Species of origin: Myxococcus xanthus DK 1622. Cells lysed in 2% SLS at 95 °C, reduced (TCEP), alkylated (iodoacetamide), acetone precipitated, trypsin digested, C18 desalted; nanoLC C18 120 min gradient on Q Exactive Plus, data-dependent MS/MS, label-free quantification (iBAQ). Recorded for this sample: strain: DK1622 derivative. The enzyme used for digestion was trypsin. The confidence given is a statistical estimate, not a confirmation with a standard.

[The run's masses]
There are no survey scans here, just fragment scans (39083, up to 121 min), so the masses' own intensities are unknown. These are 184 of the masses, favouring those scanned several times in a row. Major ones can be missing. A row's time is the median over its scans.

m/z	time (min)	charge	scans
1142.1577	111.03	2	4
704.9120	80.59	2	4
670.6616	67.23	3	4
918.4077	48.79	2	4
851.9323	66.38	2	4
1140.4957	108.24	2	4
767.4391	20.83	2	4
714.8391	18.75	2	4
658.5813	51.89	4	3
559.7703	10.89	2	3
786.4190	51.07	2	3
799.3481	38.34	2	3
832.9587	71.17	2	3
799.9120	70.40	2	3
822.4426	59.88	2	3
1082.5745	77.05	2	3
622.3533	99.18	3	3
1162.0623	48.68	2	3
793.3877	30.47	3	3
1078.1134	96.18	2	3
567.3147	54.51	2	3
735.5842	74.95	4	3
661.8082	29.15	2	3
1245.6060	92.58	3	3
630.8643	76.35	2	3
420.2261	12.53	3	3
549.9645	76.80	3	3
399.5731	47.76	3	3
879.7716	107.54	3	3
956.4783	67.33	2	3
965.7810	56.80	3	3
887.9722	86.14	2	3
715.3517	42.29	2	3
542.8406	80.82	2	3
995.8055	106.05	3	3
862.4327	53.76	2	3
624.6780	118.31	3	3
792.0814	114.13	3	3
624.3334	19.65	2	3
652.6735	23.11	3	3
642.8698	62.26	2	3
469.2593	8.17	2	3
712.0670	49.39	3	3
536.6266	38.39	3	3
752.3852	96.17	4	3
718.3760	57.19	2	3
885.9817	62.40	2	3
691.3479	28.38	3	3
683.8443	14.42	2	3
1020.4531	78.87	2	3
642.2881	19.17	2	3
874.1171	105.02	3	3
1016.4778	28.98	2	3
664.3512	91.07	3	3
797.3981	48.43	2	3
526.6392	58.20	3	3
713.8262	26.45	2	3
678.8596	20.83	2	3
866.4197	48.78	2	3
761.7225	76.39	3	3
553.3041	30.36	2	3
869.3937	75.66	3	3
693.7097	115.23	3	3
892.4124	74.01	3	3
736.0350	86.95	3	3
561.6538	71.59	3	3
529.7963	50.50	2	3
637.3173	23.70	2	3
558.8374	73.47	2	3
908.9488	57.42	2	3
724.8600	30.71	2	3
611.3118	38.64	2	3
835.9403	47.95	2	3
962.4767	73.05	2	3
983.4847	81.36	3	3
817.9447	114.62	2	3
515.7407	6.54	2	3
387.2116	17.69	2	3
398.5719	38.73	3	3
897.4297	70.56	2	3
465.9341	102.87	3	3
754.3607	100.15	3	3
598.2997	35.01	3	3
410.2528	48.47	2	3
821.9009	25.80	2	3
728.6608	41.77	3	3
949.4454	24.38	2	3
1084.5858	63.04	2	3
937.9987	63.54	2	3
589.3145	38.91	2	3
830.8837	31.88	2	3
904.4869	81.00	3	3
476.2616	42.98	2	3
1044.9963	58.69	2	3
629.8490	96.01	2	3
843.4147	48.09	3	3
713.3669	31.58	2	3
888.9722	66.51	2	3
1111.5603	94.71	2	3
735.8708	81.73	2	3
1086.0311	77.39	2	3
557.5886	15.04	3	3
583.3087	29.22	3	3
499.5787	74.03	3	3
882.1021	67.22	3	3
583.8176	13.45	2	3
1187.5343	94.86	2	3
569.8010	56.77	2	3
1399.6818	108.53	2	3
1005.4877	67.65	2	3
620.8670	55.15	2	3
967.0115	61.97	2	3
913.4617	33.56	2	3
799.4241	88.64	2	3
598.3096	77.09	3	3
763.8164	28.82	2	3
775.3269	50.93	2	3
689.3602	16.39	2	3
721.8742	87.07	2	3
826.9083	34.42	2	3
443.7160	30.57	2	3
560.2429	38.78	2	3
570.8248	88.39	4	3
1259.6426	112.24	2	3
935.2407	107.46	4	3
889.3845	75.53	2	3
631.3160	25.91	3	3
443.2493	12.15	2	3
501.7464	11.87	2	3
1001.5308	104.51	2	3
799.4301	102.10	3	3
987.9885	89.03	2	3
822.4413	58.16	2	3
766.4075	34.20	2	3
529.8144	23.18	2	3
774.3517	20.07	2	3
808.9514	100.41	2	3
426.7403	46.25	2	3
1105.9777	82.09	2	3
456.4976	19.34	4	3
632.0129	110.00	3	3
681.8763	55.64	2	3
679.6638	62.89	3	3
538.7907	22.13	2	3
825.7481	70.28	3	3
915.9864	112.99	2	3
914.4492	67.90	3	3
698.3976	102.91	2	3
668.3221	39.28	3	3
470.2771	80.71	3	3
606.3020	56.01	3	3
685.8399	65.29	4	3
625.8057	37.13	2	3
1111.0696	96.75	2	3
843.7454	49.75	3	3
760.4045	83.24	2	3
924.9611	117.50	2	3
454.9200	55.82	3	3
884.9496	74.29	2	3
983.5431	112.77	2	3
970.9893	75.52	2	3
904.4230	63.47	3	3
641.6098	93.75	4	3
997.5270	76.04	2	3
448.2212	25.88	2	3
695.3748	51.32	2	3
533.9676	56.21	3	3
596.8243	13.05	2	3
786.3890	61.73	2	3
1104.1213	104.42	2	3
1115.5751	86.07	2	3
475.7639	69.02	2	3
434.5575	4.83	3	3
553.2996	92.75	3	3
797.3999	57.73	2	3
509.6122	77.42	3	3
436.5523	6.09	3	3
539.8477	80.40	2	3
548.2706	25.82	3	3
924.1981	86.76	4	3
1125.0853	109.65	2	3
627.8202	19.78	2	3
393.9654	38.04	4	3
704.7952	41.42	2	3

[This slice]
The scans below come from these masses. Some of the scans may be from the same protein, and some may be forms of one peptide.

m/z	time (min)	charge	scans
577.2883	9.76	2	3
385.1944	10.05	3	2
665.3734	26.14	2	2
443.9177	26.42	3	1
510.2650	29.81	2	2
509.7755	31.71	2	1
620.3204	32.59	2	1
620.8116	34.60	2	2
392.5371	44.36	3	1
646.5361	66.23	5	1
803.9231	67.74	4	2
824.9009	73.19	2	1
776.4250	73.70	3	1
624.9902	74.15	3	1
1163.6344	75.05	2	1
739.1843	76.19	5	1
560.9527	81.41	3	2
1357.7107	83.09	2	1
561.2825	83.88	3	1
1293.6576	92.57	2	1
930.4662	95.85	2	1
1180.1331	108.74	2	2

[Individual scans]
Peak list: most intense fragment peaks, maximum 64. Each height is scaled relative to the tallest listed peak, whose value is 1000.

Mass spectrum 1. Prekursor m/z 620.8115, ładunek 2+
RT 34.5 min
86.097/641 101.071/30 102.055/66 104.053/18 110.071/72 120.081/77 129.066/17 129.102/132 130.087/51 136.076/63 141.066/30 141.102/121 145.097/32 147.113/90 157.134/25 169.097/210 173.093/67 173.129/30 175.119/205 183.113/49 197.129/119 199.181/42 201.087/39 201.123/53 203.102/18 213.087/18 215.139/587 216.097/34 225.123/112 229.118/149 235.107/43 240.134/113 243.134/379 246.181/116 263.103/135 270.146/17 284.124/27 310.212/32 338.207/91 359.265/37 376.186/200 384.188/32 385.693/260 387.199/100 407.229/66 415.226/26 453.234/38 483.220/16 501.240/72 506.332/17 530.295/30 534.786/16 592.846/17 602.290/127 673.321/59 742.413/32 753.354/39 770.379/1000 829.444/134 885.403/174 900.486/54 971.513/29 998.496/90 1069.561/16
Candidate peptides:
1. ELLDPATNPN(deam)R | 98%
Labelled peaks: Imm-L/I = 86.097, a1 = 102.055, PA-CO internal = 141.102, AT-CO internal = 145.097, PA internal = 169.097, AT internal = 173.093, y1 = 175.119, LD-CO internal = 201.123, DP internal = 213.087, a2 = 215.139, TN internal = 216.097, b2-H2O = 225.123, LD internal = 229.118, b2 = 243.134, PAT internal = 270.146, DPA internal = 284.124, b3-H2O = 338.207, PATN internal = 384.188, y7++ = 385.693, y3 = 387.199, b4-H2O = 453.234, y4 = 501.240, y5 = 602.290, y6 = 673.321, y7-NH3 = 753.354, y7 = 770.379, y8 = 885.403, y9 = 998.496

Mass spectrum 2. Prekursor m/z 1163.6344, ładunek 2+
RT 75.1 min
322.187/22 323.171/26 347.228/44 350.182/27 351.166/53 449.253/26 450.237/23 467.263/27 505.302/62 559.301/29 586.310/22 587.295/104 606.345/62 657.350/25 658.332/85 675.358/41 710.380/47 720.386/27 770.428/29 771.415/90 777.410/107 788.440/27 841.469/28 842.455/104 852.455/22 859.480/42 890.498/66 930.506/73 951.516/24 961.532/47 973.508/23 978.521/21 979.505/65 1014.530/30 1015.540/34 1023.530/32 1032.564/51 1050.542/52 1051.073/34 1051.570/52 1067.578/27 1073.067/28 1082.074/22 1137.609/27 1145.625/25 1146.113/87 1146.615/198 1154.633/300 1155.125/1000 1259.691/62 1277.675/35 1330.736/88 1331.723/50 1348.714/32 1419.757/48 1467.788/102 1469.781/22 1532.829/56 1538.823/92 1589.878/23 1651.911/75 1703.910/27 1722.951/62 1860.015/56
Candidate peptides:
1. QPAAVHALAHAINAALGNTGTTVK | 99%
Labelled peaks: HAL internal = 322.187, y3 = 347.228, b4-H2O = 350.182, b4-NH3 = 351.166, b5-H2O = 449.253, b5-NH3 = 450.237, b5 = 467.263, y5 = 505.302, b6-H2O = 586.310, b6-NH3 = 587.295, y6 = 606.345, b7-H2O = 657.350, b7-NH3 = 658.332, b7 = 675.358, b15-NH3++ = 710.380, y7 = 720.386, b8-H2O = 770.428, b8-NH3 = 771.415, y8 = 777.410, b8 = 788.440, b9-H2O = 841.469, b9-NH3 = 842.455, b18-NH3++ = 852.455, b9 = 859.480, y9 = 890.498, y19++ = 930.506, y10 = 961.532, b10-H2O = 978.521, b10-NH3 = 979.505, y11-NH3 = 1015.540, y11 = 1032.564, b11-NH3 = 1050.542, y22++ = 1051.073, y22++ 13C = 1051.570, b11 = 1067.578, b23-NH3++ = 1082.074, y12 = 1146.615, parent-H2O++ = 1154.633, parent-NH3++ = 1155.125, y13 = 1259.691, b13-NH3 = 1277.675, y14 = 1330.736, b14-NH3 = 1348.714, b15-NH3 = 1419.757, y15 = 1467.788, b16-NH3 = 1532.829, y16 = 1538.823, b17-NH3 = 1589.878, y17 = 1651.911, b18-NH3 = 1703.910, y18 = 1722.951, y19 = 1860.015

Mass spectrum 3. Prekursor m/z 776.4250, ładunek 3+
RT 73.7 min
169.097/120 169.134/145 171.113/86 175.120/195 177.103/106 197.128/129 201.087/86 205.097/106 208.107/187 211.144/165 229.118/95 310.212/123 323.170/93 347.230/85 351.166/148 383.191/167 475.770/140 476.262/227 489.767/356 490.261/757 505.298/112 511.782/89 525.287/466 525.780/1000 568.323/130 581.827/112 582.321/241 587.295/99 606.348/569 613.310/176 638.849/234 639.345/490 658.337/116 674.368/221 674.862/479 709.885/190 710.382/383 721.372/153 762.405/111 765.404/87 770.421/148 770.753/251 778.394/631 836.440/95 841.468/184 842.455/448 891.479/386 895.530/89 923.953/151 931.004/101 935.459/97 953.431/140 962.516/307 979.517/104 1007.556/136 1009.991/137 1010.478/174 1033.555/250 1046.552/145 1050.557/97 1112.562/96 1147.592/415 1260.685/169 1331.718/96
Relative to scan 2, the neutral mass is about 1.00 Da heavier. Shared peaks include scan 2's y3, y5 and y6. Moved by the same mass: scan 2's y7 to 721.372, y8 to 778.394, y9 to 891.479, y10 to 962.516, y11 to 1033.555.
Candidate peptides:
1. QPAAVHALAHAINAALGN(deam)TGTTVK | 99%
Labelled peaks: PA internal = 169.097, AV internal = 171.113, b2-H2O = 208.107, y3 = 347.230, b4-NH3 = 351.166, PAAVH internal = 476.262, b10-H2O++ = 489.767, b10-NH3++ = 490.261, y5 = 505.298, b11-H2O++ = 525.287, b11-NH3++ = 525.780, b12-H2O++ = 581.827, b12-NH3++ = 582.321, b6-NH3 = 587.295, y6 = 606.348, b13-H2O++ = 638.849, b13-NH3++ = 639.345, b7-NH3 = 658.337, b14-H2O++ = 674.368, b14-NH3++ = 674.862, b15-H2O++ = 709.885, b15-NH3++ = 710.382, y7 = 721.372, parent-NH3+++ = 770.753, y8 = 778.394, b9-H2O = 841.468, b9-NH3 = 842.455, y9 = 891.479, y19++ = 931.004, y10 = 962.516, b10-NH3 = 979.517, y11 = 1033.555, b11-NH3 = 1050.557, y12 = 1147.592, y13 = 1260.685, y14 = 1331.718

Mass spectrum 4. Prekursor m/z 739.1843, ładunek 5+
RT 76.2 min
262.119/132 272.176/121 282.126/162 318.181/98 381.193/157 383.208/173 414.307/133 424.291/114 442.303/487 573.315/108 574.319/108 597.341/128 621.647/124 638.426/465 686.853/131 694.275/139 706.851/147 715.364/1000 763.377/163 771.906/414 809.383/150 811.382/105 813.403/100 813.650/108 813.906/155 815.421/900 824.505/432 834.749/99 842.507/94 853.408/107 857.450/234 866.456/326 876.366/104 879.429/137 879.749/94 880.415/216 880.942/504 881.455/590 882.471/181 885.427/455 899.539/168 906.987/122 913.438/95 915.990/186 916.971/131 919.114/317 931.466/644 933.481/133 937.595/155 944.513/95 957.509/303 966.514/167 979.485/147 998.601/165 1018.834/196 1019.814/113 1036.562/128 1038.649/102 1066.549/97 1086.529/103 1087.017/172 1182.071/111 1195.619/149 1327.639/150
Candidate peptides:
1. KLTVPVWITPGHADDTVTMSLGYGRDGLHEQVAK | 90%
Labelled peaks: PVW internal = 383.208, a4 = 414.307, b4-H2O = 424.291, b4 = 442.303, y5 = 574.319, PVWIT internal = 597.341, b6 = 638.426, y12++ = 686.853, y13-NH3++ = 706.851, y13++ = 715.364, y14++ = 771.906, y15++ = 815.421, b7 = 824.505, b16-H2O++ = 857.450, b16++ = 866.456, y16++ = 880.942, y25+++ = 885.427, b17-H2O++ = 906.987, b17++ = 915.990, y26+++ = 919.114, y17++ = 931.466, b8 = 937.595, b18-H2O++ = 957.509, b18++ = 966.514, y9-NH3 = 979.485, y28+++ = 1018.834, b20-H2O++ = 1066.549, y22++ = 1182.071, y25++ = 1327.639

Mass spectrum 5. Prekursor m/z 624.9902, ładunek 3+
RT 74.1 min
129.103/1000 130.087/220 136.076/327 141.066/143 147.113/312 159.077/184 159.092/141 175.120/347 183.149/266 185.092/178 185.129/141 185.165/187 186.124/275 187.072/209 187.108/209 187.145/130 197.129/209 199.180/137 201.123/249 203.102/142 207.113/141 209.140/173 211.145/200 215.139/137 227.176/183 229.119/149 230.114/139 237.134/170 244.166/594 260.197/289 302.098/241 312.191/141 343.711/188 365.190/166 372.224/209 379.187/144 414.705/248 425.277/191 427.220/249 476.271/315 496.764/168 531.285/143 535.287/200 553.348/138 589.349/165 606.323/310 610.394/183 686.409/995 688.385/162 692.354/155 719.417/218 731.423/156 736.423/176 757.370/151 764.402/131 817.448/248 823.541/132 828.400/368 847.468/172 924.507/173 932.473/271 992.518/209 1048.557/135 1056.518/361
Candidate peptides:
1. M(ox)ENRPLALDMPLSELK | 99%
Labelled peaks: y1-H2O = 129.103, y1-NH3 = 130.087, y1 = 147.113, y2 = 260.197, y6++ = 343.711, b6++ = 379.187, b7++ = 414.705, PLSE internal = 427.220, y4 = 476.271, y5 = 589.349, y6 = 686.409, b6 = 757.370, b7-CH4SO = 764.402, y7 = 817.448, b7 = 828.400, y8 = 932.473, b9-CH4SO = 992.518, b9 = 1056.518
Another precursor seems to contribute: GKPTLIIVTTQIAYGAPK, 3+, precursor 624.37. Ions: b2 = 186.124, y2 = 244.166, y4 = 372.224, y5 = 535.287, y6 = 606.323, b6 = 610.394, y8 = 847.468

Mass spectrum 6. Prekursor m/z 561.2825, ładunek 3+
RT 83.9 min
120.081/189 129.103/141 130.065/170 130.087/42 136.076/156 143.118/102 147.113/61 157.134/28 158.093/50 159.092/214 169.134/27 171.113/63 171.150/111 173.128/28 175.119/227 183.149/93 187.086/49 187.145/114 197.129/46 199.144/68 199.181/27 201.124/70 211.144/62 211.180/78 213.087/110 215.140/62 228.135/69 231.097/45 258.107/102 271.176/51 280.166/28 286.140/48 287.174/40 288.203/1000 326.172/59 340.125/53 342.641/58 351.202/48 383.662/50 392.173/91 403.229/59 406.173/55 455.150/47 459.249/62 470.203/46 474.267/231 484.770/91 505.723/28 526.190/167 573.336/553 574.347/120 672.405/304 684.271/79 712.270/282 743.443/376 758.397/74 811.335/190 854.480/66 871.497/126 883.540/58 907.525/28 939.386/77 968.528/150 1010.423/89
Candidate peptides:
1. SDHN(deam)AWVQAVVADLR | 99%
Labelled peaks: AV-CO internal = 143.118, y1-NH3 = 158.093, Imm-W = 159.092, AV internal = 171.113, VV-CO internal = 171.150, y1 = 175.119, VV internal = 199.144, VQ internal = 228.135, y2-NH3 = 271.176, VAD internal = 286.140, y5++ = 287.174, y2 = 288.203, b3 = 340.125, y3 = 403.229, b7++ = 406.173, b4 = 455.150, b8++ = 470.203, y4 = 474.267, b9++ = 505.723, b5 = 526.190, y5 = 573.336, y6 = 672.405, a6 = 684.271, b6 = 712.270, y7 = 743.443, b7 = 811.335, y8-NH3 = 854.480, y8 = 871.497, b8 = 939.386, b9 = 1010.423

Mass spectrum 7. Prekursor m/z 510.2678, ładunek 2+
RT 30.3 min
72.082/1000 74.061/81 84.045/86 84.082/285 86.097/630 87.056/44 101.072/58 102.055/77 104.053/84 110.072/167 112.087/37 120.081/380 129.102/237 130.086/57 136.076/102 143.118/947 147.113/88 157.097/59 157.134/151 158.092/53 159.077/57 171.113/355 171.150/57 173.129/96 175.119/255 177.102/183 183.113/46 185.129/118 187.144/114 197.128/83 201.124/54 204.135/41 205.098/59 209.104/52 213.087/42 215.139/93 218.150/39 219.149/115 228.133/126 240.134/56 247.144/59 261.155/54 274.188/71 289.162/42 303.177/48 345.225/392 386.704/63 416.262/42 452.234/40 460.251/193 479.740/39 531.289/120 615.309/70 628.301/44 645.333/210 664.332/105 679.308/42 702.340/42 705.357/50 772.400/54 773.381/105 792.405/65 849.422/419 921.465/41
Candidate peptides:
1. AVGFNAN(deam)AVR | 99%
Labelled peaks: Imm-V = 72.082, Imm-N = 87.056, Imm-R-NH3 = 112.087, Imm-F = 120.081, VG-CO internal = 129.102, a2 = 143.118, VG internal = 157.097, y1-NH3 = 158.092, b2 = 171.113, y1 = 175.119, GF-CO internal = 177.102, GF internal = 205.098, b3 = 228.133, y2 = 274.188, y3 = 345.225, y4 = 460.251, y5 = 531.289, y6-NH3 = 628.301, y6 = 645.333, y7 = 792.405, y8 = 849.422

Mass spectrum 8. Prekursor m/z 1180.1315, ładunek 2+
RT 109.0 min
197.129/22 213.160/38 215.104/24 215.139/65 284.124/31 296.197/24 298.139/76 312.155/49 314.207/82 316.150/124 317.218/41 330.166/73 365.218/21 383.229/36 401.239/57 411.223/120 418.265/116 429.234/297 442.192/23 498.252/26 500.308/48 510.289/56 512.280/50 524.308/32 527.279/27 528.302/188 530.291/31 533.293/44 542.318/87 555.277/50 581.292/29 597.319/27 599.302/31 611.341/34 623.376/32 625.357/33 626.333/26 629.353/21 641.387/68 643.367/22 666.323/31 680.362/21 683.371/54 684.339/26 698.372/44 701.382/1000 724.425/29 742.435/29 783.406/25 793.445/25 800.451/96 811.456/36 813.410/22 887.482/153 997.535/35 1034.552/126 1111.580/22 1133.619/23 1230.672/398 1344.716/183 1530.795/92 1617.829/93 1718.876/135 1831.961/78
Candidate peptides:
1. VDTLVITSWNPVFSVPADTGLK | 99%
Labelled peaks: PV internal = 197.129, LV internal = 213.160, b2 = 215.104, TL internal = 215.139, PAD internal = 284.124, TLV-H2O internal = 296.197, b3-H2O = 298.139, DTL-H2O internal = 312.155, TLV internal = 314.207, b3 = 316.150, y3 = 317.218, DTL internal = 330.166, y4-NH3 = 401.239, b4-H2O = 411.223, y4 = 418.265, b4 = 429.234, PADTG internal = 442.192, a5 = 500.308, b5-H2O = 510.289, b5 = 528.302, y5 = 533.293, PADTGL internal = 555.277, b6-H2O = 623.376, b6 = 641.387, y7-H2O = 683.371, y7 = 701.382, b7-H2O = 724.425, b7 = 742.435, y8 = 800.451, b8-H2O = 811.456, y9 = 887.482, b9-H2O = 997.535, y10 = 1034.552, b10-H2O = 1111.580, y11 = 1133.619, y12 = 1230.672, y13 = 1344.716, y14 = 1530.795, y15 = 1617.829, y16 = 1718.876, y17 = 1831.961

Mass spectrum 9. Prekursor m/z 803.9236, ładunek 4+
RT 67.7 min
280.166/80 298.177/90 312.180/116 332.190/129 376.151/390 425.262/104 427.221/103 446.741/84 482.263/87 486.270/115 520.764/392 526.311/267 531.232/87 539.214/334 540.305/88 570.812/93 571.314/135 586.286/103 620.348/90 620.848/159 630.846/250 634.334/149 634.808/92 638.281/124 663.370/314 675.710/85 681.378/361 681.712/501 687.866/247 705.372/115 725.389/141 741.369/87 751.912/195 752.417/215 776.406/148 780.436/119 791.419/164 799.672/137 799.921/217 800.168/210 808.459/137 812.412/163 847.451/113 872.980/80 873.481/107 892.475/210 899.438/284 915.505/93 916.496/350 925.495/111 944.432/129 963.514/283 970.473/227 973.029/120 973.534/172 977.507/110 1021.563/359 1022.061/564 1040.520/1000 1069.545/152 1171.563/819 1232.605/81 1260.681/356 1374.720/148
Candidate peptides:
1. MENRPLALDMPLSELKNPSIATQHTLHR | 99%
Labelled peaks: PLS-H2O internal = 280.166, PLS internal = 298.177, y2 = 312.180, y5++ = 332.190, y3 = 425.262, PLSE internal = 427.221, y7++ = 446.741, y8++ = 482.263, b9++ = 520.764, y4 = 526.311, b4 = 531.232, PLSEL internal = 540.305, b10++ = 586.286, y11++ = 630.846, b11++ = 634.808, y5 = 663.370, y18+++ = 681.378, y18+++ 13C = 681.712, y12++ = 687.866, b6 = 741.369, y13++ = 751.912, y13++ 13C = 752.417, y6 = 791.419, parent-NH3++++ = 799.672, parent-NH3++++ 13C = 799.921, parent-NH3++++ 13C2 = 800.168, y14++ = 808.459, b7 = 812.412, y15++ = 872.980, y15++ 13C = 873.481, y7 = 892.475, y16++ = 916.496, b8 = 925.495, y8 = 963.514, y17++ = 973.029, y17++ 13C = 973.534, y18++ = 1021.563, y18++ 13C = 1022.061, b9 = 1040.520, b10 = 1171.563, y11 = 1260.681, y12 = 1374.720

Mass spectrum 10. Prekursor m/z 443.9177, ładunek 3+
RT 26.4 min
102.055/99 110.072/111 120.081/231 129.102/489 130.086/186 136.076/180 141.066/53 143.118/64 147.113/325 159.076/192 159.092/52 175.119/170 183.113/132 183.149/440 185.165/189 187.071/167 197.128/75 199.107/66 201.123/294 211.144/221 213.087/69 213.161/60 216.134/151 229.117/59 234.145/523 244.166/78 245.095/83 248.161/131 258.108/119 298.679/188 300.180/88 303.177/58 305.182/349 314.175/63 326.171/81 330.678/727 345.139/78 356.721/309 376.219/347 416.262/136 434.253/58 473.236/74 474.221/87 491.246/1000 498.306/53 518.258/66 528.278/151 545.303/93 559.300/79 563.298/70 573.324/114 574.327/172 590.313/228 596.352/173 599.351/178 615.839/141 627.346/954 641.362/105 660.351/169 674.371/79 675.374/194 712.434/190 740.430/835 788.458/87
Candidate peptides:
1. VLREELVN(deam)AASK | 99%
Labelled peaks: Imm-E = 102.055, y1-H2O = 129.102, y1-NH3 = 130.086, AS-H2O internal = 141.066, y1 = 147.113, AS internal = 159.076, a2 = 185.165, N(deam)A internal = 187.071, b2 = 213.161, y2-H2O = 216.134, y2 = 234.145, N(deam)AA internal = 258.108, y3 = 305.182, b5++ = 314.175, N(deam)AAS internal = 345.139, y4 = 376.219, y5-H2O = 473.236, y5-NH3 = 474.221, y5 = 491.246, b4 = 498.306, LREE internal = 528.278, y10++ = 559.300, y6 = 590.313, a5 = 599.351, y11++ = 615.839, b5 = 627.346, a6 = 712.434, b6 = 740.430

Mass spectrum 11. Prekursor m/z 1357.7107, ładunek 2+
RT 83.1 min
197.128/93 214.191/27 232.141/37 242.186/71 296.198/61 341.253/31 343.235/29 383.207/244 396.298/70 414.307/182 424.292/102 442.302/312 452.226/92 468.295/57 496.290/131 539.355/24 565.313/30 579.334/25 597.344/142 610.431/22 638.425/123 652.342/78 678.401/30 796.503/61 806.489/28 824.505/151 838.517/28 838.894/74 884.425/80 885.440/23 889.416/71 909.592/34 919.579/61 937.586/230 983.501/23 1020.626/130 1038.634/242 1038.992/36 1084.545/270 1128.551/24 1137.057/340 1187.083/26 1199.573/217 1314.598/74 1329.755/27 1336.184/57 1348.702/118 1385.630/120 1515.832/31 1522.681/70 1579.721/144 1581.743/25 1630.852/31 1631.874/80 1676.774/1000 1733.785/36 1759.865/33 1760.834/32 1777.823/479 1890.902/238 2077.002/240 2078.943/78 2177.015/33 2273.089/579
Against scan 4, the neutral mass is about 977.48 Da lighter. Recurring here: that scan's b4, b6, b7 and b8. Moved by the same mass, divided by the ion's charge: scan 4's y25++ to 838.894 (y16++ here).
Candidate peptides:
1. KLTVPVWITPGHADDTVTMSLGYGR | 90%
Labelled peaks: VP internal = 197.128, a2 = 214.191, y2 = 232.141, b2 = 242.186, VPV internal = 296.198, b3 = 343.235, PVW internal = 383.207, a4 = 414.307, b4-H2O = 424.292, b4 = 442.302, y4 = 452.226, PVWI internal = 496.290, b5 = 539.355, y5 = 565.313, PVWIT internal = 597.344, a6 = 610.431, b6 = 638.425, y6 = 652.342, a7 = 796.503, b7-H2O = 806.489, b7 = 824.505, y16++ = 838.894, y8 = 884.425, y17++ = 889.416, a8 = 909.592, b8-H2O = 919.579, b8 = 937.586, y9 = 983.501, b9-H2O = 1020.626, b9 = 1038.634, y19++ = 1038.992, y10 = 1084.545, y21-NH3++ = 1128.551, y21++ = 1137.057, y11 = 1199.573, y12 = 1314.598, b12 = 1329.755, parent-H2O++ = 1348.702, y13 = 1385.630, b14 = 1515.832, y14 = 1522.681, y15 = 1579.721, b15 = 1630.852, y16 = 1676.774, y17 = 1777.823, y18 = 1890.902, y19 = 2077.002, y21 = 2273.089

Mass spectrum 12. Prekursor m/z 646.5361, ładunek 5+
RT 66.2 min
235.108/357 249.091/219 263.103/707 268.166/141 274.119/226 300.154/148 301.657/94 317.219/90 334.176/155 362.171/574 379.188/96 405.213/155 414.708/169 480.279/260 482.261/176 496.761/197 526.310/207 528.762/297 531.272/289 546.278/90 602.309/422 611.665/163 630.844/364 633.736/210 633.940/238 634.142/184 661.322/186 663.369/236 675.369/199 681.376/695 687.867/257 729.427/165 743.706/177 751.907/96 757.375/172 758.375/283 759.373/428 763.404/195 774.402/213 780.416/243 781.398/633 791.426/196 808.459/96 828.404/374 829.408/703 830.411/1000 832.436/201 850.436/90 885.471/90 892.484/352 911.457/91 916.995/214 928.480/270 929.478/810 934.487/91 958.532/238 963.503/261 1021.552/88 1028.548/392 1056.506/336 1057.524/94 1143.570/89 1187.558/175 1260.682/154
Relative to scan 9, this peptide measures about 15.98 Da heavier. Shared peaks include scan 9's y8++, y11, y11++, y12++, y13++, y14++, y18++ and y18+++. Moved by the same mass, divided by the ion's charge: scan 9's b7 to 828.404, b9 to 1056.506, b9++ to 528.762, b10 to 1187.558.
Candidate peptides:
1. M(ox)ENRPLALDMPLSELKNPSIATQHTLHR | 99%
Labelled peaks: a2 = 249.091, b4++ = 274.119, ALD internal = 300.154, b6++ = 379.188, b7++ = 414.708, y8++ = 482.261, y4 = 526.310, b9++ = 528.762, y11++ = 630.844, parent-CH4SO^5 = 633.736, parent-CH4SO^5 13C = 633.940, parent-CH4SO^5 13C2 = 634.142, y5 = 663.369, y18+++ = 681.376, y12++ = 687.867, y13++ = 751.907, b6 = 757.375, y20+++ = 763.404, y6-NH3 = 774.402, y6 = 791.426, y14++ = 808.459, b7 = 828.404, y7 = 892.484, y8 = 963.503, y18++ = 1021.552, b9 = 1056.506, b10 = 1187.558, y11 = 1260.682
Another precursor seems to contribute: FDVVAYDYGLK, 2+, precursor 645.32. Ions: b2 = 263.103, y3 = 317.219, b3 = 362.171, y4 = 480.279, y6 = 758.375, y7 = 829.408, y8 = 928.480

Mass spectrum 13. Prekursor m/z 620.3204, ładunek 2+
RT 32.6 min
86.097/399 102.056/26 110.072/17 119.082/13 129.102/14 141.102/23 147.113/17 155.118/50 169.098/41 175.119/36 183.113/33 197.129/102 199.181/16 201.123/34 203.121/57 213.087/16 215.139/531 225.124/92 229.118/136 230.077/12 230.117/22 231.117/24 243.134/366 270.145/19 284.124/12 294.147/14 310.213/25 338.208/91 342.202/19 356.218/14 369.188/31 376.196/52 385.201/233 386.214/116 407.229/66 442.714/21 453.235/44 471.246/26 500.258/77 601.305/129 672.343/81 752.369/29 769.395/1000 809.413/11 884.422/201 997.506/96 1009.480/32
Compared with scan 1, this peptide measures about 0.98 Da lighter. Shared peaks include that scan's b2 and y1. Shifted by that mass: that scan's y3 to 386.214, y4 to 500.258, y5 to 601.305, y6 to 672.343, y7 to 769.395.
Candidate peptides:
1. ELLDPATNPNR | 99%
Labelled peaks: Imm-L/I = 86.097, a1 = 102.056, PA-CO internal = 141.102, PA internal = 169.098, y1 = 175.119, LD-CO internal = 201.123, DP internal = 213.087, a2 = 215.139, b2-H2O = 225.124, LD internal = 229.118, b2 = 243.134, PAT internal = 270.145, DPA internal = 284.124, b3-H2O = 338.208, LLD internal = 342.202, b3 = 356.218, y3-NH3 = 369.188, y7-H2O++ = 376.196, y7++ = 385.201, y3 = 386.214, y8++ = 442.714, b4-H2O = 453.235, b4 = 471.246, y4 = 500.258, y5 = 601.305, y6 = 672.343, y7-NH3 = 752.369, y7 = 769.395, y8 = 884.422, y9 = 997.506

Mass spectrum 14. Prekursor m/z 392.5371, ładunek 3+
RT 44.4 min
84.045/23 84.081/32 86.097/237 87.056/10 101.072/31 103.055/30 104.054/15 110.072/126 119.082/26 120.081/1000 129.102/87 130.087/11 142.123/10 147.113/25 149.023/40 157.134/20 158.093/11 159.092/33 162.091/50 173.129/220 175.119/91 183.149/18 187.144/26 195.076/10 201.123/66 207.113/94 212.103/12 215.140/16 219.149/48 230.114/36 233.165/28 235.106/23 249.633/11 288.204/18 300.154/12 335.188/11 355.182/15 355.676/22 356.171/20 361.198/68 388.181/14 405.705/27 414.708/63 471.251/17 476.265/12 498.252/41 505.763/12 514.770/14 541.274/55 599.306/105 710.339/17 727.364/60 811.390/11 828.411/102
Candidate peptides:
1. FSLTQTHWR | 99%
Labelled peaks: Imm-Q-NH3 = 84.045, Imm-L/I = 86.097, Imm-Q = 101.072, Imm-H = 110.072, Imm-F = 120.081, y1-NH3 = 158.093, Imm-W = 159.092, SL-CO internal = 173.129, y1 = 175.119, LT-CO internal = 187.144, SL internal = 201.123, a2 = 207.113, TQ-H2O internal = 212.103, LT internal = 215.140, TQ internal = 230.114, b2 = 235.106, y3++ = 249.633, y4++ = 300.154, y5-H2O++ = 355.182, y5-NH3++ = 355.676, y2 = 361.198, y6-H2O++ = 405.705, y6++ = 414.708, y7++ = 471.251, y3 = 498.252, y8-H2O++ = 505.763, y8++ = 514.770, y4 = 599.306, y5-NH3 = 710.339, y5 = 727.364, y6-NH3 = 811.390, y6 = 828.411

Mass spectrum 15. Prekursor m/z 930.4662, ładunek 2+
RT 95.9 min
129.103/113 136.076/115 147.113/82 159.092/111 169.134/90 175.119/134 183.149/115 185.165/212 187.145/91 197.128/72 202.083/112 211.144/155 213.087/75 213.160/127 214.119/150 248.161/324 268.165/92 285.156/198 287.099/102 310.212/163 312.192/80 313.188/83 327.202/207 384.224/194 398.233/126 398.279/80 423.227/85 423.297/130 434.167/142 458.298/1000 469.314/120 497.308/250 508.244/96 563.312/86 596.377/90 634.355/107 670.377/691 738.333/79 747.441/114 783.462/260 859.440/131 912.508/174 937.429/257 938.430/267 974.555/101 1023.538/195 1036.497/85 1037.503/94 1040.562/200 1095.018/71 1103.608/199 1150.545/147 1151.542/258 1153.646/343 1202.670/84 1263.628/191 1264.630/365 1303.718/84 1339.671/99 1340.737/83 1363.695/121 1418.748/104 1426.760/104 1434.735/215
Candidate peptides:
1. FGNN(deam)SWLQELPDPITK | 75%
2. FGN(deam)NSWLQELPDPITK | 25%
The site of the modification is ambiguous.
Labelled peaks, taking the likeliest candidate: y1-H2O = 129.103, y1 = 147.113, Imm-W = 159.092, y2 = 248.161, GNN(deam) internal = 287.099, PIT internal = 312.192, LPDP internal = 423.227, b4 = 434.167, y4 = 458.298, y6 = 670.377, y7 = 783.462, y8 = 912.508, y9-NH3 = 1023.538, y9 = 1040.562, y10 = 1153.646, y12 = 1426.760

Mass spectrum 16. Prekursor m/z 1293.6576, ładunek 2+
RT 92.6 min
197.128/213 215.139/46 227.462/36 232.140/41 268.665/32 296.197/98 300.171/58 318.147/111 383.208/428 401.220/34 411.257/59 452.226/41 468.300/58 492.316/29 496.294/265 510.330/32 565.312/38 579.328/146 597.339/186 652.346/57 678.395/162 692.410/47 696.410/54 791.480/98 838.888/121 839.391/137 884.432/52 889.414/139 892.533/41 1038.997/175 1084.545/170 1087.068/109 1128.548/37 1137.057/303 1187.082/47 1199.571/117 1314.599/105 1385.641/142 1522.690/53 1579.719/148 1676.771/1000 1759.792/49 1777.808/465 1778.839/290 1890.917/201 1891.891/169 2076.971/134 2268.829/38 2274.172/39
Against scan 11, this peptide measures about 128.11 Da lighter. The peaks in common include scan 11's y16, y16++, y17, y17++, y18, y19, y19++ and y21++. Moved by the same mass: scan 11's b5 to 411.257 (b4 here), b6 to 510.330 (b5 here), b7 to 696.410 (b6 here).
Candidate peptides:
1. LTVPVWITPGHADDTVTMSLGYGR | 99%
Labelled peaks: b2-H2O = 197.128, b2 = 215.139, y2 = 232.140, b3-H2O = 296.197, WI internal = 300.171, PVW internal = 383.208, WIT internal = 401.220, b4 = 411.257, y4 = 452.226, b5-H2O = 492.316, PVWI internal = 496.294, b5 = 510.330, y5 = 565.312, PVWIT internal = 597.339, y6 = 652.346, b6-H2O = 678.395, b6 = 696.410, b7-H2O = 791.480, y16++ = 838.888, y16++ 13C = 839.391, y8 = 884.432, y17++ = 889.414, b8-H2O = 892.533, y19++ = 1038.997, y10 = 1084.545, y21-NH3++ = 1128.548, y21++ = 1137.057, y11 = 1199.571, y12 = 1314.599, y13 = 1385.641, y14 = 1522.690, y15 = 1579.719, y16 = 1676.771, y17-H2O = 1759.792, y17 = 1777.808, y18 = 1890.917, y19 = 2076.971

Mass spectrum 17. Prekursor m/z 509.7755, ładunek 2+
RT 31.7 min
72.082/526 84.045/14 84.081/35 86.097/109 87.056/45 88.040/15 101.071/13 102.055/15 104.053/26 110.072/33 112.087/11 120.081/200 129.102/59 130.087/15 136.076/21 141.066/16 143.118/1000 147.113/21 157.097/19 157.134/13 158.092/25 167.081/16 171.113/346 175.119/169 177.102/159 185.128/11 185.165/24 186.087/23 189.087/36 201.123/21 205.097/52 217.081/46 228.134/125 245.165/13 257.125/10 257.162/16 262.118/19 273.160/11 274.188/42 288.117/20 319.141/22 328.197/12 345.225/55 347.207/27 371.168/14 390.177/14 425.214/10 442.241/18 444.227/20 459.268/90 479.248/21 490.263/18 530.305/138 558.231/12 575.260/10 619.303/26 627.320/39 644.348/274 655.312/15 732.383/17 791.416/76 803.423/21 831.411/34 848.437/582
Relative to scan 7, this peptide measures about 0.98 Da lighter. The peaks in common include that scan's b2, b3, y1, y2 and y3. Shifted by that mass: scan 7's y4 to 459.268, y5 to 530.305, y6 to 644.348, y7 to 791.416, y8 to 848.437.
Candidate peptides:
1. AVGFNANAVR | 99%
Labelled peaks: Imm-V = 72.082, Imm-N = 87.056, Imm-R-NH3 = 112.087, Imm-F = 120.081, VG-CO internal = 129.102, a2 = 143.118, VG internal = 157.097, y1-NH3 = 158.092, b2 = 171.113, y1 = 175.119, GF-CO internal = 177.102, NA internal = 186.087, GF internal = 205.097, b3 = 228.134, ANA internal = 257.125, y2-NH3 = 257.162, FN internal = 262.118, y2 = 274.188, GFN internal = 319.141, y3-NH3 = 328.197, y3 = 345.225, NANA internal = 371.168, GFNA internal = 390.177, y4-NH3 = 442.241, y4 = 459.268, y5 = 530.305, y6-NH3 = 627.320, y6 = 644.348, y7 = 791.416, y8-NH3 = 831.411, y8 = 848.437

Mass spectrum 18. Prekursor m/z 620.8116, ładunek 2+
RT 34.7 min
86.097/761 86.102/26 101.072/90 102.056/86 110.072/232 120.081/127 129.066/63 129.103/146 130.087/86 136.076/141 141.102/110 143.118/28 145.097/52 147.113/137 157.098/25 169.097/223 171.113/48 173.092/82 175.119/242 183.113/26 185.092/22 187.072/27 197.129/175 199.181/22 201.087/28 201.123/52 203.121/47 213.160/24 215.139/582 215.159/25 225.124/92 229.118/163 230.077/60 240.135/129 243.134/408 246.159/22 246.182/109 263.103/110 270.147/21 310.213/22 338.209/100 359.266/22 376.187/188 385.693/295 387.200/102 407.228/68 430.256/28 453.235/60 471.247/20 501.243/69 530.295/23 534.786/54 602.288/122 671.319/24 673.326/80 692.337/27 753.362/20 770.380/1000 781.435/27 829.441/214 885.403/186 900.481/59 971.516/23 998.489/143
The same precursor as scan 1 and at about the same time. Shared peaks include that scan's y3, y4, y5, y6, y7, y7++, y8 and y9.
Candidate peptides:
1. ELLDPATNPN(deam)R | 98%
Labelled peaks: Imm-L/I = 86.097, a1 = 102.056, PA-CO internal = 141.102, AT-CO internal = 145.097, PA internal = 169.097, AT internal = 173.092, y1 = 175.119, LD-CO internal = 201.123, a2 = 215.139, b2-H2O = 225.124, LD internal = 229.118, b2 = 243.134, PAT internal = 270.147, b3-H2O = 338.209, y7++ = 385.693, y3 = 387.200, b4-H2O = 453.235, b4 = 471.247, y4 = 501.243, y5 = 602.288, y6 = 673.326, y7-NH3 = 753.362, y7 = 770.380, y8 = 885.403, y9 = 998.489

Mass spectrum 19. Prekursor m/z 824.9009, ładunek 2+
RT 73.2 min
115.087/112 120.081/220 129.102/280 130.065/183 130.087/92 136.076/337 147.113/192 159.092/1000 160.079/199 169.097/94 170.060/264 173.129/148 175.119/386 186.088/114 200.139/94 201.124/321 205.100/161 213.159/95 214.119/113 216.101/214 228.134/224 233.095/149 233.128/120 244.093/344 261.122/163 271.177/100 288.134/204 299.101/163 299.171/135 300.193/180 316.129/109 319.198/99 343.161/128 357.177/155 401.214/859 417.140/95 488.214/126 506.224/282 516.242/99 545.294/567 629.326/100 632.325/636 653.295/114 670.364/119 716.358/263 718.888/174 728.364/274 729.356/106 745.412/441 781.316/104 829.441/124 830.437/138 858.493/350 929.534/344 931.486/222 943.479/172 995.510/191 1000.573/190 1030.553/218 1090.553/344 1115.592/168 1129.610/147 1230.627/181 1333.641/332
Candidate peptides:
1. MTWDN(deam)AALLSPETAK | 99%
Labelled peaks: y1-H2O = 129.102, y1-NH3 = 130.087, y1 = 147.113, Imm-W = 159.092, y2-H2O = 200.139, y2-NH3 = 201.124, a2 = 205.100, b2 = 233.095, y3 = 319.198, WDN(deam) internal = 417.140, y5 = 545.294, y6 = 632.325, y7 = 745.412, y8 = 858.493, y9 = 929.534, y10 = 1000.573, y11 = 1115.592, y12 = 1230.627

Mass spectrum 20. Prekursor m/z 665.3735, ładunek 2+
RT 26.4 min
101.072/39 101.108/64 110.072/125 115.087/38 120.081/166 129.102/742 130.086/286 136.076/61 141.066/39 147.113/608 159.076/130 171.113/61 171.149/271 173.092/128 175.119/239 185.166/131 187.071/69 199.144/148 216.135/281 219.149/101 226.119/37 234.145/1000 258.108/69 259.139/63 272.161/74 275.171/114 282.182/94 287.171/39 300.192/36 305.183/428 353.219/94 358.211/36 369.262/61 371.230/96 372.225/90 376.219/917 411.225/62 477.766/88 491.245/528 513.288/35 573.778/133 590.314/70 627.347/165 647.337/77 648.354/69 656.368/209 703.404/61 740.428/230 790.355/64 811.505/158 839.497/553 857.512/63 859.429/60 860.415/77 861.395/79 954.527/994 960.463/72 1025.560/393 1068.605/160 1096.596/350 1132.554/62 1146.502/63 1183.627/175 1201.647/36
The same neutral mass as scan 10, in a different charge state and at about the same time. Shared peaks include scan 10's b5, b6, y1, y2, y3, y4, y5 and y6.
Candidate peptides:
1. VLREELVN(deam)AASK | 99%
Labelled peaks: Imm-K = 101.108, y1-H2O = 129.102, y1-NH3 = 130.086, AS-H2O internal = 141.066, y1 = 147.113, AS internal = 159.076, a2 = 185.166, N(deam)A internal = 187.071, y2-H2O = 216.135, y2 = 234.145, N(deam)AA internal = 258.108, y3-H2O = 287.171, y3 = 305.183, y4-H2O = 358.211, b3 = 369.262, y4 = 376.219, b8++ = 477.766, y5 = 491.245, b9++ = 513.288, y6 = 590.314, b5 = 627.347, parent-H2O++ = 656.368, y7 = 703.404, b6 = 740.428, a7 = 811.505, b7 = 839.497, b8 = 954.527, b9 = 1025.560, a10 = 1068.605, b10 = 1096.596, b11 = 1183.627

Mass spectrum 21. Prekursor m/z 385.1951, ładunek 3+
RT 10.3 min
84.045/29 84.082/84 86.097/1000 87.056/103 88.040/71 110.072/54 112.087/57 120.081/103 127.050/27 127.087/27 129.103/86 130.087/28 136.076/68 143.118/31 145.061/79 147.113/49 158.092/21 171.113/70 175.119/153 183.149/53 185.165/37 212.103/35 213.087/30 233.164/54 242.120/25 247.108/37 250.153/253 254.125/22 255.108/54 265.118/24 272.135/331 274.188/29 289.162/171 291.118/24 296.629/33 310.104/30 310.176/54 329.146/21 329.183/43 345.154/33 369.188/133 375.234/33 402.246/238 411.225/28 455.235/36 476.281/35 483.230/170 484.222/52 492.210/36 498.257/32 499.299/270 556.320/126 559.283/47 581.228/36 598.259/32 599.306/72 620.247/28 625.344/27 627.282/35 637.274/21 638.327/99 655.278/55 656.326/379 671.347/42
Candidate peptides:
1. RDPNN(deam)GPLNR | 99%
Labelled peaks: Imm-L/I = 86.097, Imm-N = 87.056, Imm-D = 88.040, Imm-R-NH3 = 112.087, y1-NH3 = 158.092, y1 = 175.119, PN internal = 212.103, DP internal = 213.087, b4++ = 242.120, y4++ = 250.153, b2-H2O = 254.125, b2-NH3 = 255.108, b2 = 272.135, y2 = 289.162, b5-NH3++ = 291.118, b3 = 369.188, y3 = 402.246, a4 = 455.235, b4 = 483.230, y4 = 499.299, y5 = 556.320, b5-NH3 = 581.228, b5 = 598.259, a6 = 627.282, b6-H2O = 637.274, b6 = 655.278, y6 = 671.347

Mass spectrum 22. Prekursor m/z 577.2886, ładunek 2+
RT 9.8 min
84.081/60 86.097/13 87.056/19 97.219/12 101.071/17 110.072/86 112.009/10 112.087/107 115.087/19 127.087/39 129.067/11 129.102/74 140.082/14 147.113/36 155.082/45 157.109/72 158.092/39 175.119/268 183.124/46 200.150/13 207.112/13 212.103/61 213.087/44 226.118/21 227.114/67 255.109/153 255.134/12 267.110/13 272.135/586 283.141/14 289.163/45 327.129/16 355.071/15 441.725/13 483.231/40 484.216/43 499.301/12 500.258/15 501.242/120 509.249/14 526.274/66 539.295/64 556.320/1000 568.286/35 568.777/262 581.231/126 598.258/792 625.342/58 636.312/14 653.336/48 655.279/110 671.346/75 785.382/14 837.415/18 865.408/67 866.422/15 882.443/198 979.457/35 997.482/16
The same neutral mass as scan 21, in a different charge state. The peaks in common include scan 21's b4, b5, b6, y1, y2, y4, y5 and y6.
Candidate peptides:
1. RDPNN(deam)GPLNR | 99%
Labelled peaks: Imm-L/I = 86.097, Imm-N = 87.056, Imm-R-NH3 = 112.087, GP-CO internal = 127.087, GP internal = 155.082, y1-H2O = 157.109, y1-NH3 = 158.092, y1 = 175.119, PN internal = 212.103, DP internal = 213.087, b2-NH3 = 255.109, b2 = 272.135, y2 = 289.163, DPN internal = 327.129, y8++ = 441.725, b4 = 483.231, y4 = 499.301, y5-NH3 = 539.295, y5 = 556.320, parent-H2O++ = 568.286, parent-NH3++ = 568.777, b5-NH3 = 581.231, b5 = 598.258, b6 = 655.279, y6 = 671.346, y8 = 882.443, b9 = 979.457

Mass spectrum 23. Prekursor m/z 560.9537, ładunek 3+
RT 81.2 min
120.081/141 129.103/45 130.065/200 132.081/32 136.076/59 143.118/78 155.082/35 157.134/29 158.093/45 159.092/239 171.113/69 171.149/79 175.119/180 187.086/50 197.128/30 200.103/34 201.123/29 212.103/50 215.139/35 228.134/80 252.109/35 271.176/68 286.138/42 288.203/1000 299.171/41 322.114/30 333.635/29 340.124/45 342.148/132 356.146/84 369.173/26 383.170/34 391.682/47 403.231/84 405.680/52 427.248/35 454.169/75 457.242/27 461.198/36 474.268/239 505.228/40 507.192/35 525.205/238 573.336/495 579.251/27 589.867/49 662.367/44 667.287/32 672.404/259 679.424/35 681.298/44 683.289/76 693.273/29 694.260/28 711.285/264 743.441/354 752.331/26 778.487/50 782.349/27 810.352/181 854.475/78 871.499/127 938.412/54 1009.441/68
Relative to scan 6, this peptide measures about 0.99 Da lighter. The peaks in common include that scan's y1, y2, y3, y4, y5, y6, y7 and y8. Moved by the same mass, divided by the ion's charge: scan 6's b4 to 454.169, b5 to 525.205, b6 to 711.285, b7 to 810.352, b7++ to 405.680.
Candidate peptides:
1. SDHNAWVQAVVADLR | 99%
Labelled peaks: AV-CO internal = 143.118, y1-NH3 = 158.093, Imm-W = 159.092, AV internal = 171.113, y1 = 175.119, QA internal = 200.103, VQ internal = 228.134, HN internal = 252.109, y2-NH3 = 271.176, VAD internal = 286.138, y2 = 288.203, VQA internal = 299.171, b3-H2O = 322.114, b3 = 340.124, b6++ = 356.146, y3 = 403.231, b7++ = 405.680, y8-H2O++ = 427.248, b4 = 454.169, y4-NH3 = 457.242, b8-NH3++ = 461.198, y4 = 474.268, b9++ = 505.228, b5-H2O = 507.192, b5 = 525.205, y5 = 573.336, y12-H2O++ = 662.367, y6 = 672.404, a6 = 683.289, b6-H2O = 693.273, b6-NH3 = 694.260, b6 = 711.285, y7 = 743.441, b7 = 810.352, y8-NH3 = 854.475, y8 = 871.499, b8 = 938.412, b9 = 1009.441

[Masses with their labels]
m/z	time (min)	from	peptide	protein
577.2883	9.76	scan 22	RDPNN(deam)GPLNR	Molybdopterin oxidoreductase, iron-sulfur binding subunit (Q1CZF9)
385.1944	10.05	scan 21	RDPNN(deam)GPLNR	Molybdopterin oxidoreductase, iron-sulfur binding subunit (Q1CZF9)
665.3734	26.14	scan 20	VLREELVN(deam)AASK	Molybdopterin oxidoreductase, iron-sulfur binding subunit (Q1CZF9)
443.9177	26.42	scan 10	VLREELVN(deam)AASK	Molybdopterin oxidoreductase, iron-sulfur binding subunit (Q1CZF9)
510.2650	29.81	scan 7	AVGFNAN(deam)AVR	Molybdopterin oxidoreductase, iron-sulfur binding subunit (Q1CZF9)
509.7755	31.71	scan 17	AVGFNANAVR	Molybdopterin oxidoreductase, iron-sulfur binding subunit (Q1CZF9)
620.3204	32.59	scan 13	ELLDPATNPNR	Molybdopterin oxidoreductase, iron-sulfur binding subunit (Q1CZF9)
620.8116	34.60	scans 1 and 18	ELLDPATNPN(deam)R	Molybdopterin oxidoreductase, iron-sulfur binding subunit (Q1CZF9)
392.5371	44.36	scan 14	FSLTQTHWR	Molybdopterin oxidoreductase, iron-sulfur binding subunit (Q1CZF9)
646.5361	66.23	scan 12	M(ox)ENRPLALDMPLSELKNPSIATQHTLHR	Molybdopterin oxidoreductase, iron-sulfur binding subunit (Q1CZF9)
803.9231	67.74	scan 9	MENRPLALDMPLSELKNPSIATQHTLHR	Molybdopterin oxidoreductase, iron-sulfur binding subunit (Q1CZF9)
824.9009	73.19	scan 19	MTWDN(deam)AALLSPETAK	Molybdopterin oxidoreductase, iron-sulfur binding subunit (Q1CZF9)
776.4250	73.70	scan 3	QPAAVHALAHAINAALGN(deam)TGTTVK	Molybdopterin oxidoreductase, iron-sulfur binding subunit (Q1CZF9)
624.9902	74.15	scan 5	M(ox)ENRPLALDMPLSELK	Molybdopterin oxidoreductase, iron-sulfur binding subunit (Q1CZF9)
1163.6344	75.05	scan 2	QPAAVHALAHAINAALGNTGTTVK	Molybdopterin oxidoreductase, iron-sulfur binding subunit (Q1CZF9)
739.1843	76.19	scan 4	KLTVPVWITPGHADDTVTMSLGYGRDGLHEQVAK	Molybdopterin oxidoreductase, iron-sulfur binding subunit (Q1CZF9)
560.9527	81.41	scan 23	SDHNAWVQAVVADLR	Molybdopterin oxidoreductase, iron-sulfur binding subunit (Q1CZF9)
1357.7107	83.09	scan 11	KLTVPVWITPGHADDTVTMSLGYGR	Molybdopterin oxidoreductase, iron-sulfur binding subunit (Q1CZF9)
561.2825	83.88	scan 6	SDHN(deam)AWVQAVVADLR	Molybdopterin oxidoreductase, iron-sulfur binding subunit (Q1CZF9)
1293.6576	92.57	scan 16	LTVPVWITPGHADDTVTMSLGYGR	Molybdopterin oxidoreductase, iron-sulfur binding subunit (Q1CZF9)
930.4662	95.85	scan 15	FGNN(deam)SWLQELPDPITK (site uncertain)	Molybdopterin oxidoreductase, iron-sulfur binding subunit (Q1CZF9)
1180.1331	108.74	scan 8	VDTLVITSWNPVFSVPADTGLK	Molybdopterin oxidoreductase, iron-sulfur binding subunit (Q1CZF9)

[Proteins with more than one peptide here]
- Scans 1, 2, 3, 4, 5, 6, 7, 8, 9, 10, 11, 12, 13, 14, 15, 16, 17, 18, 19, 20, 21, 22 and 23: 15 peptides of Molybdopterin oxidoreductase, iron-sulfur binding subunit (MXAN_6079, Q1CZF9). These scans cover residues 204-215, 314-323, 379-393, 408-431, 458-490, 641-671, 689-732 and 754-790 of its 1064 residues.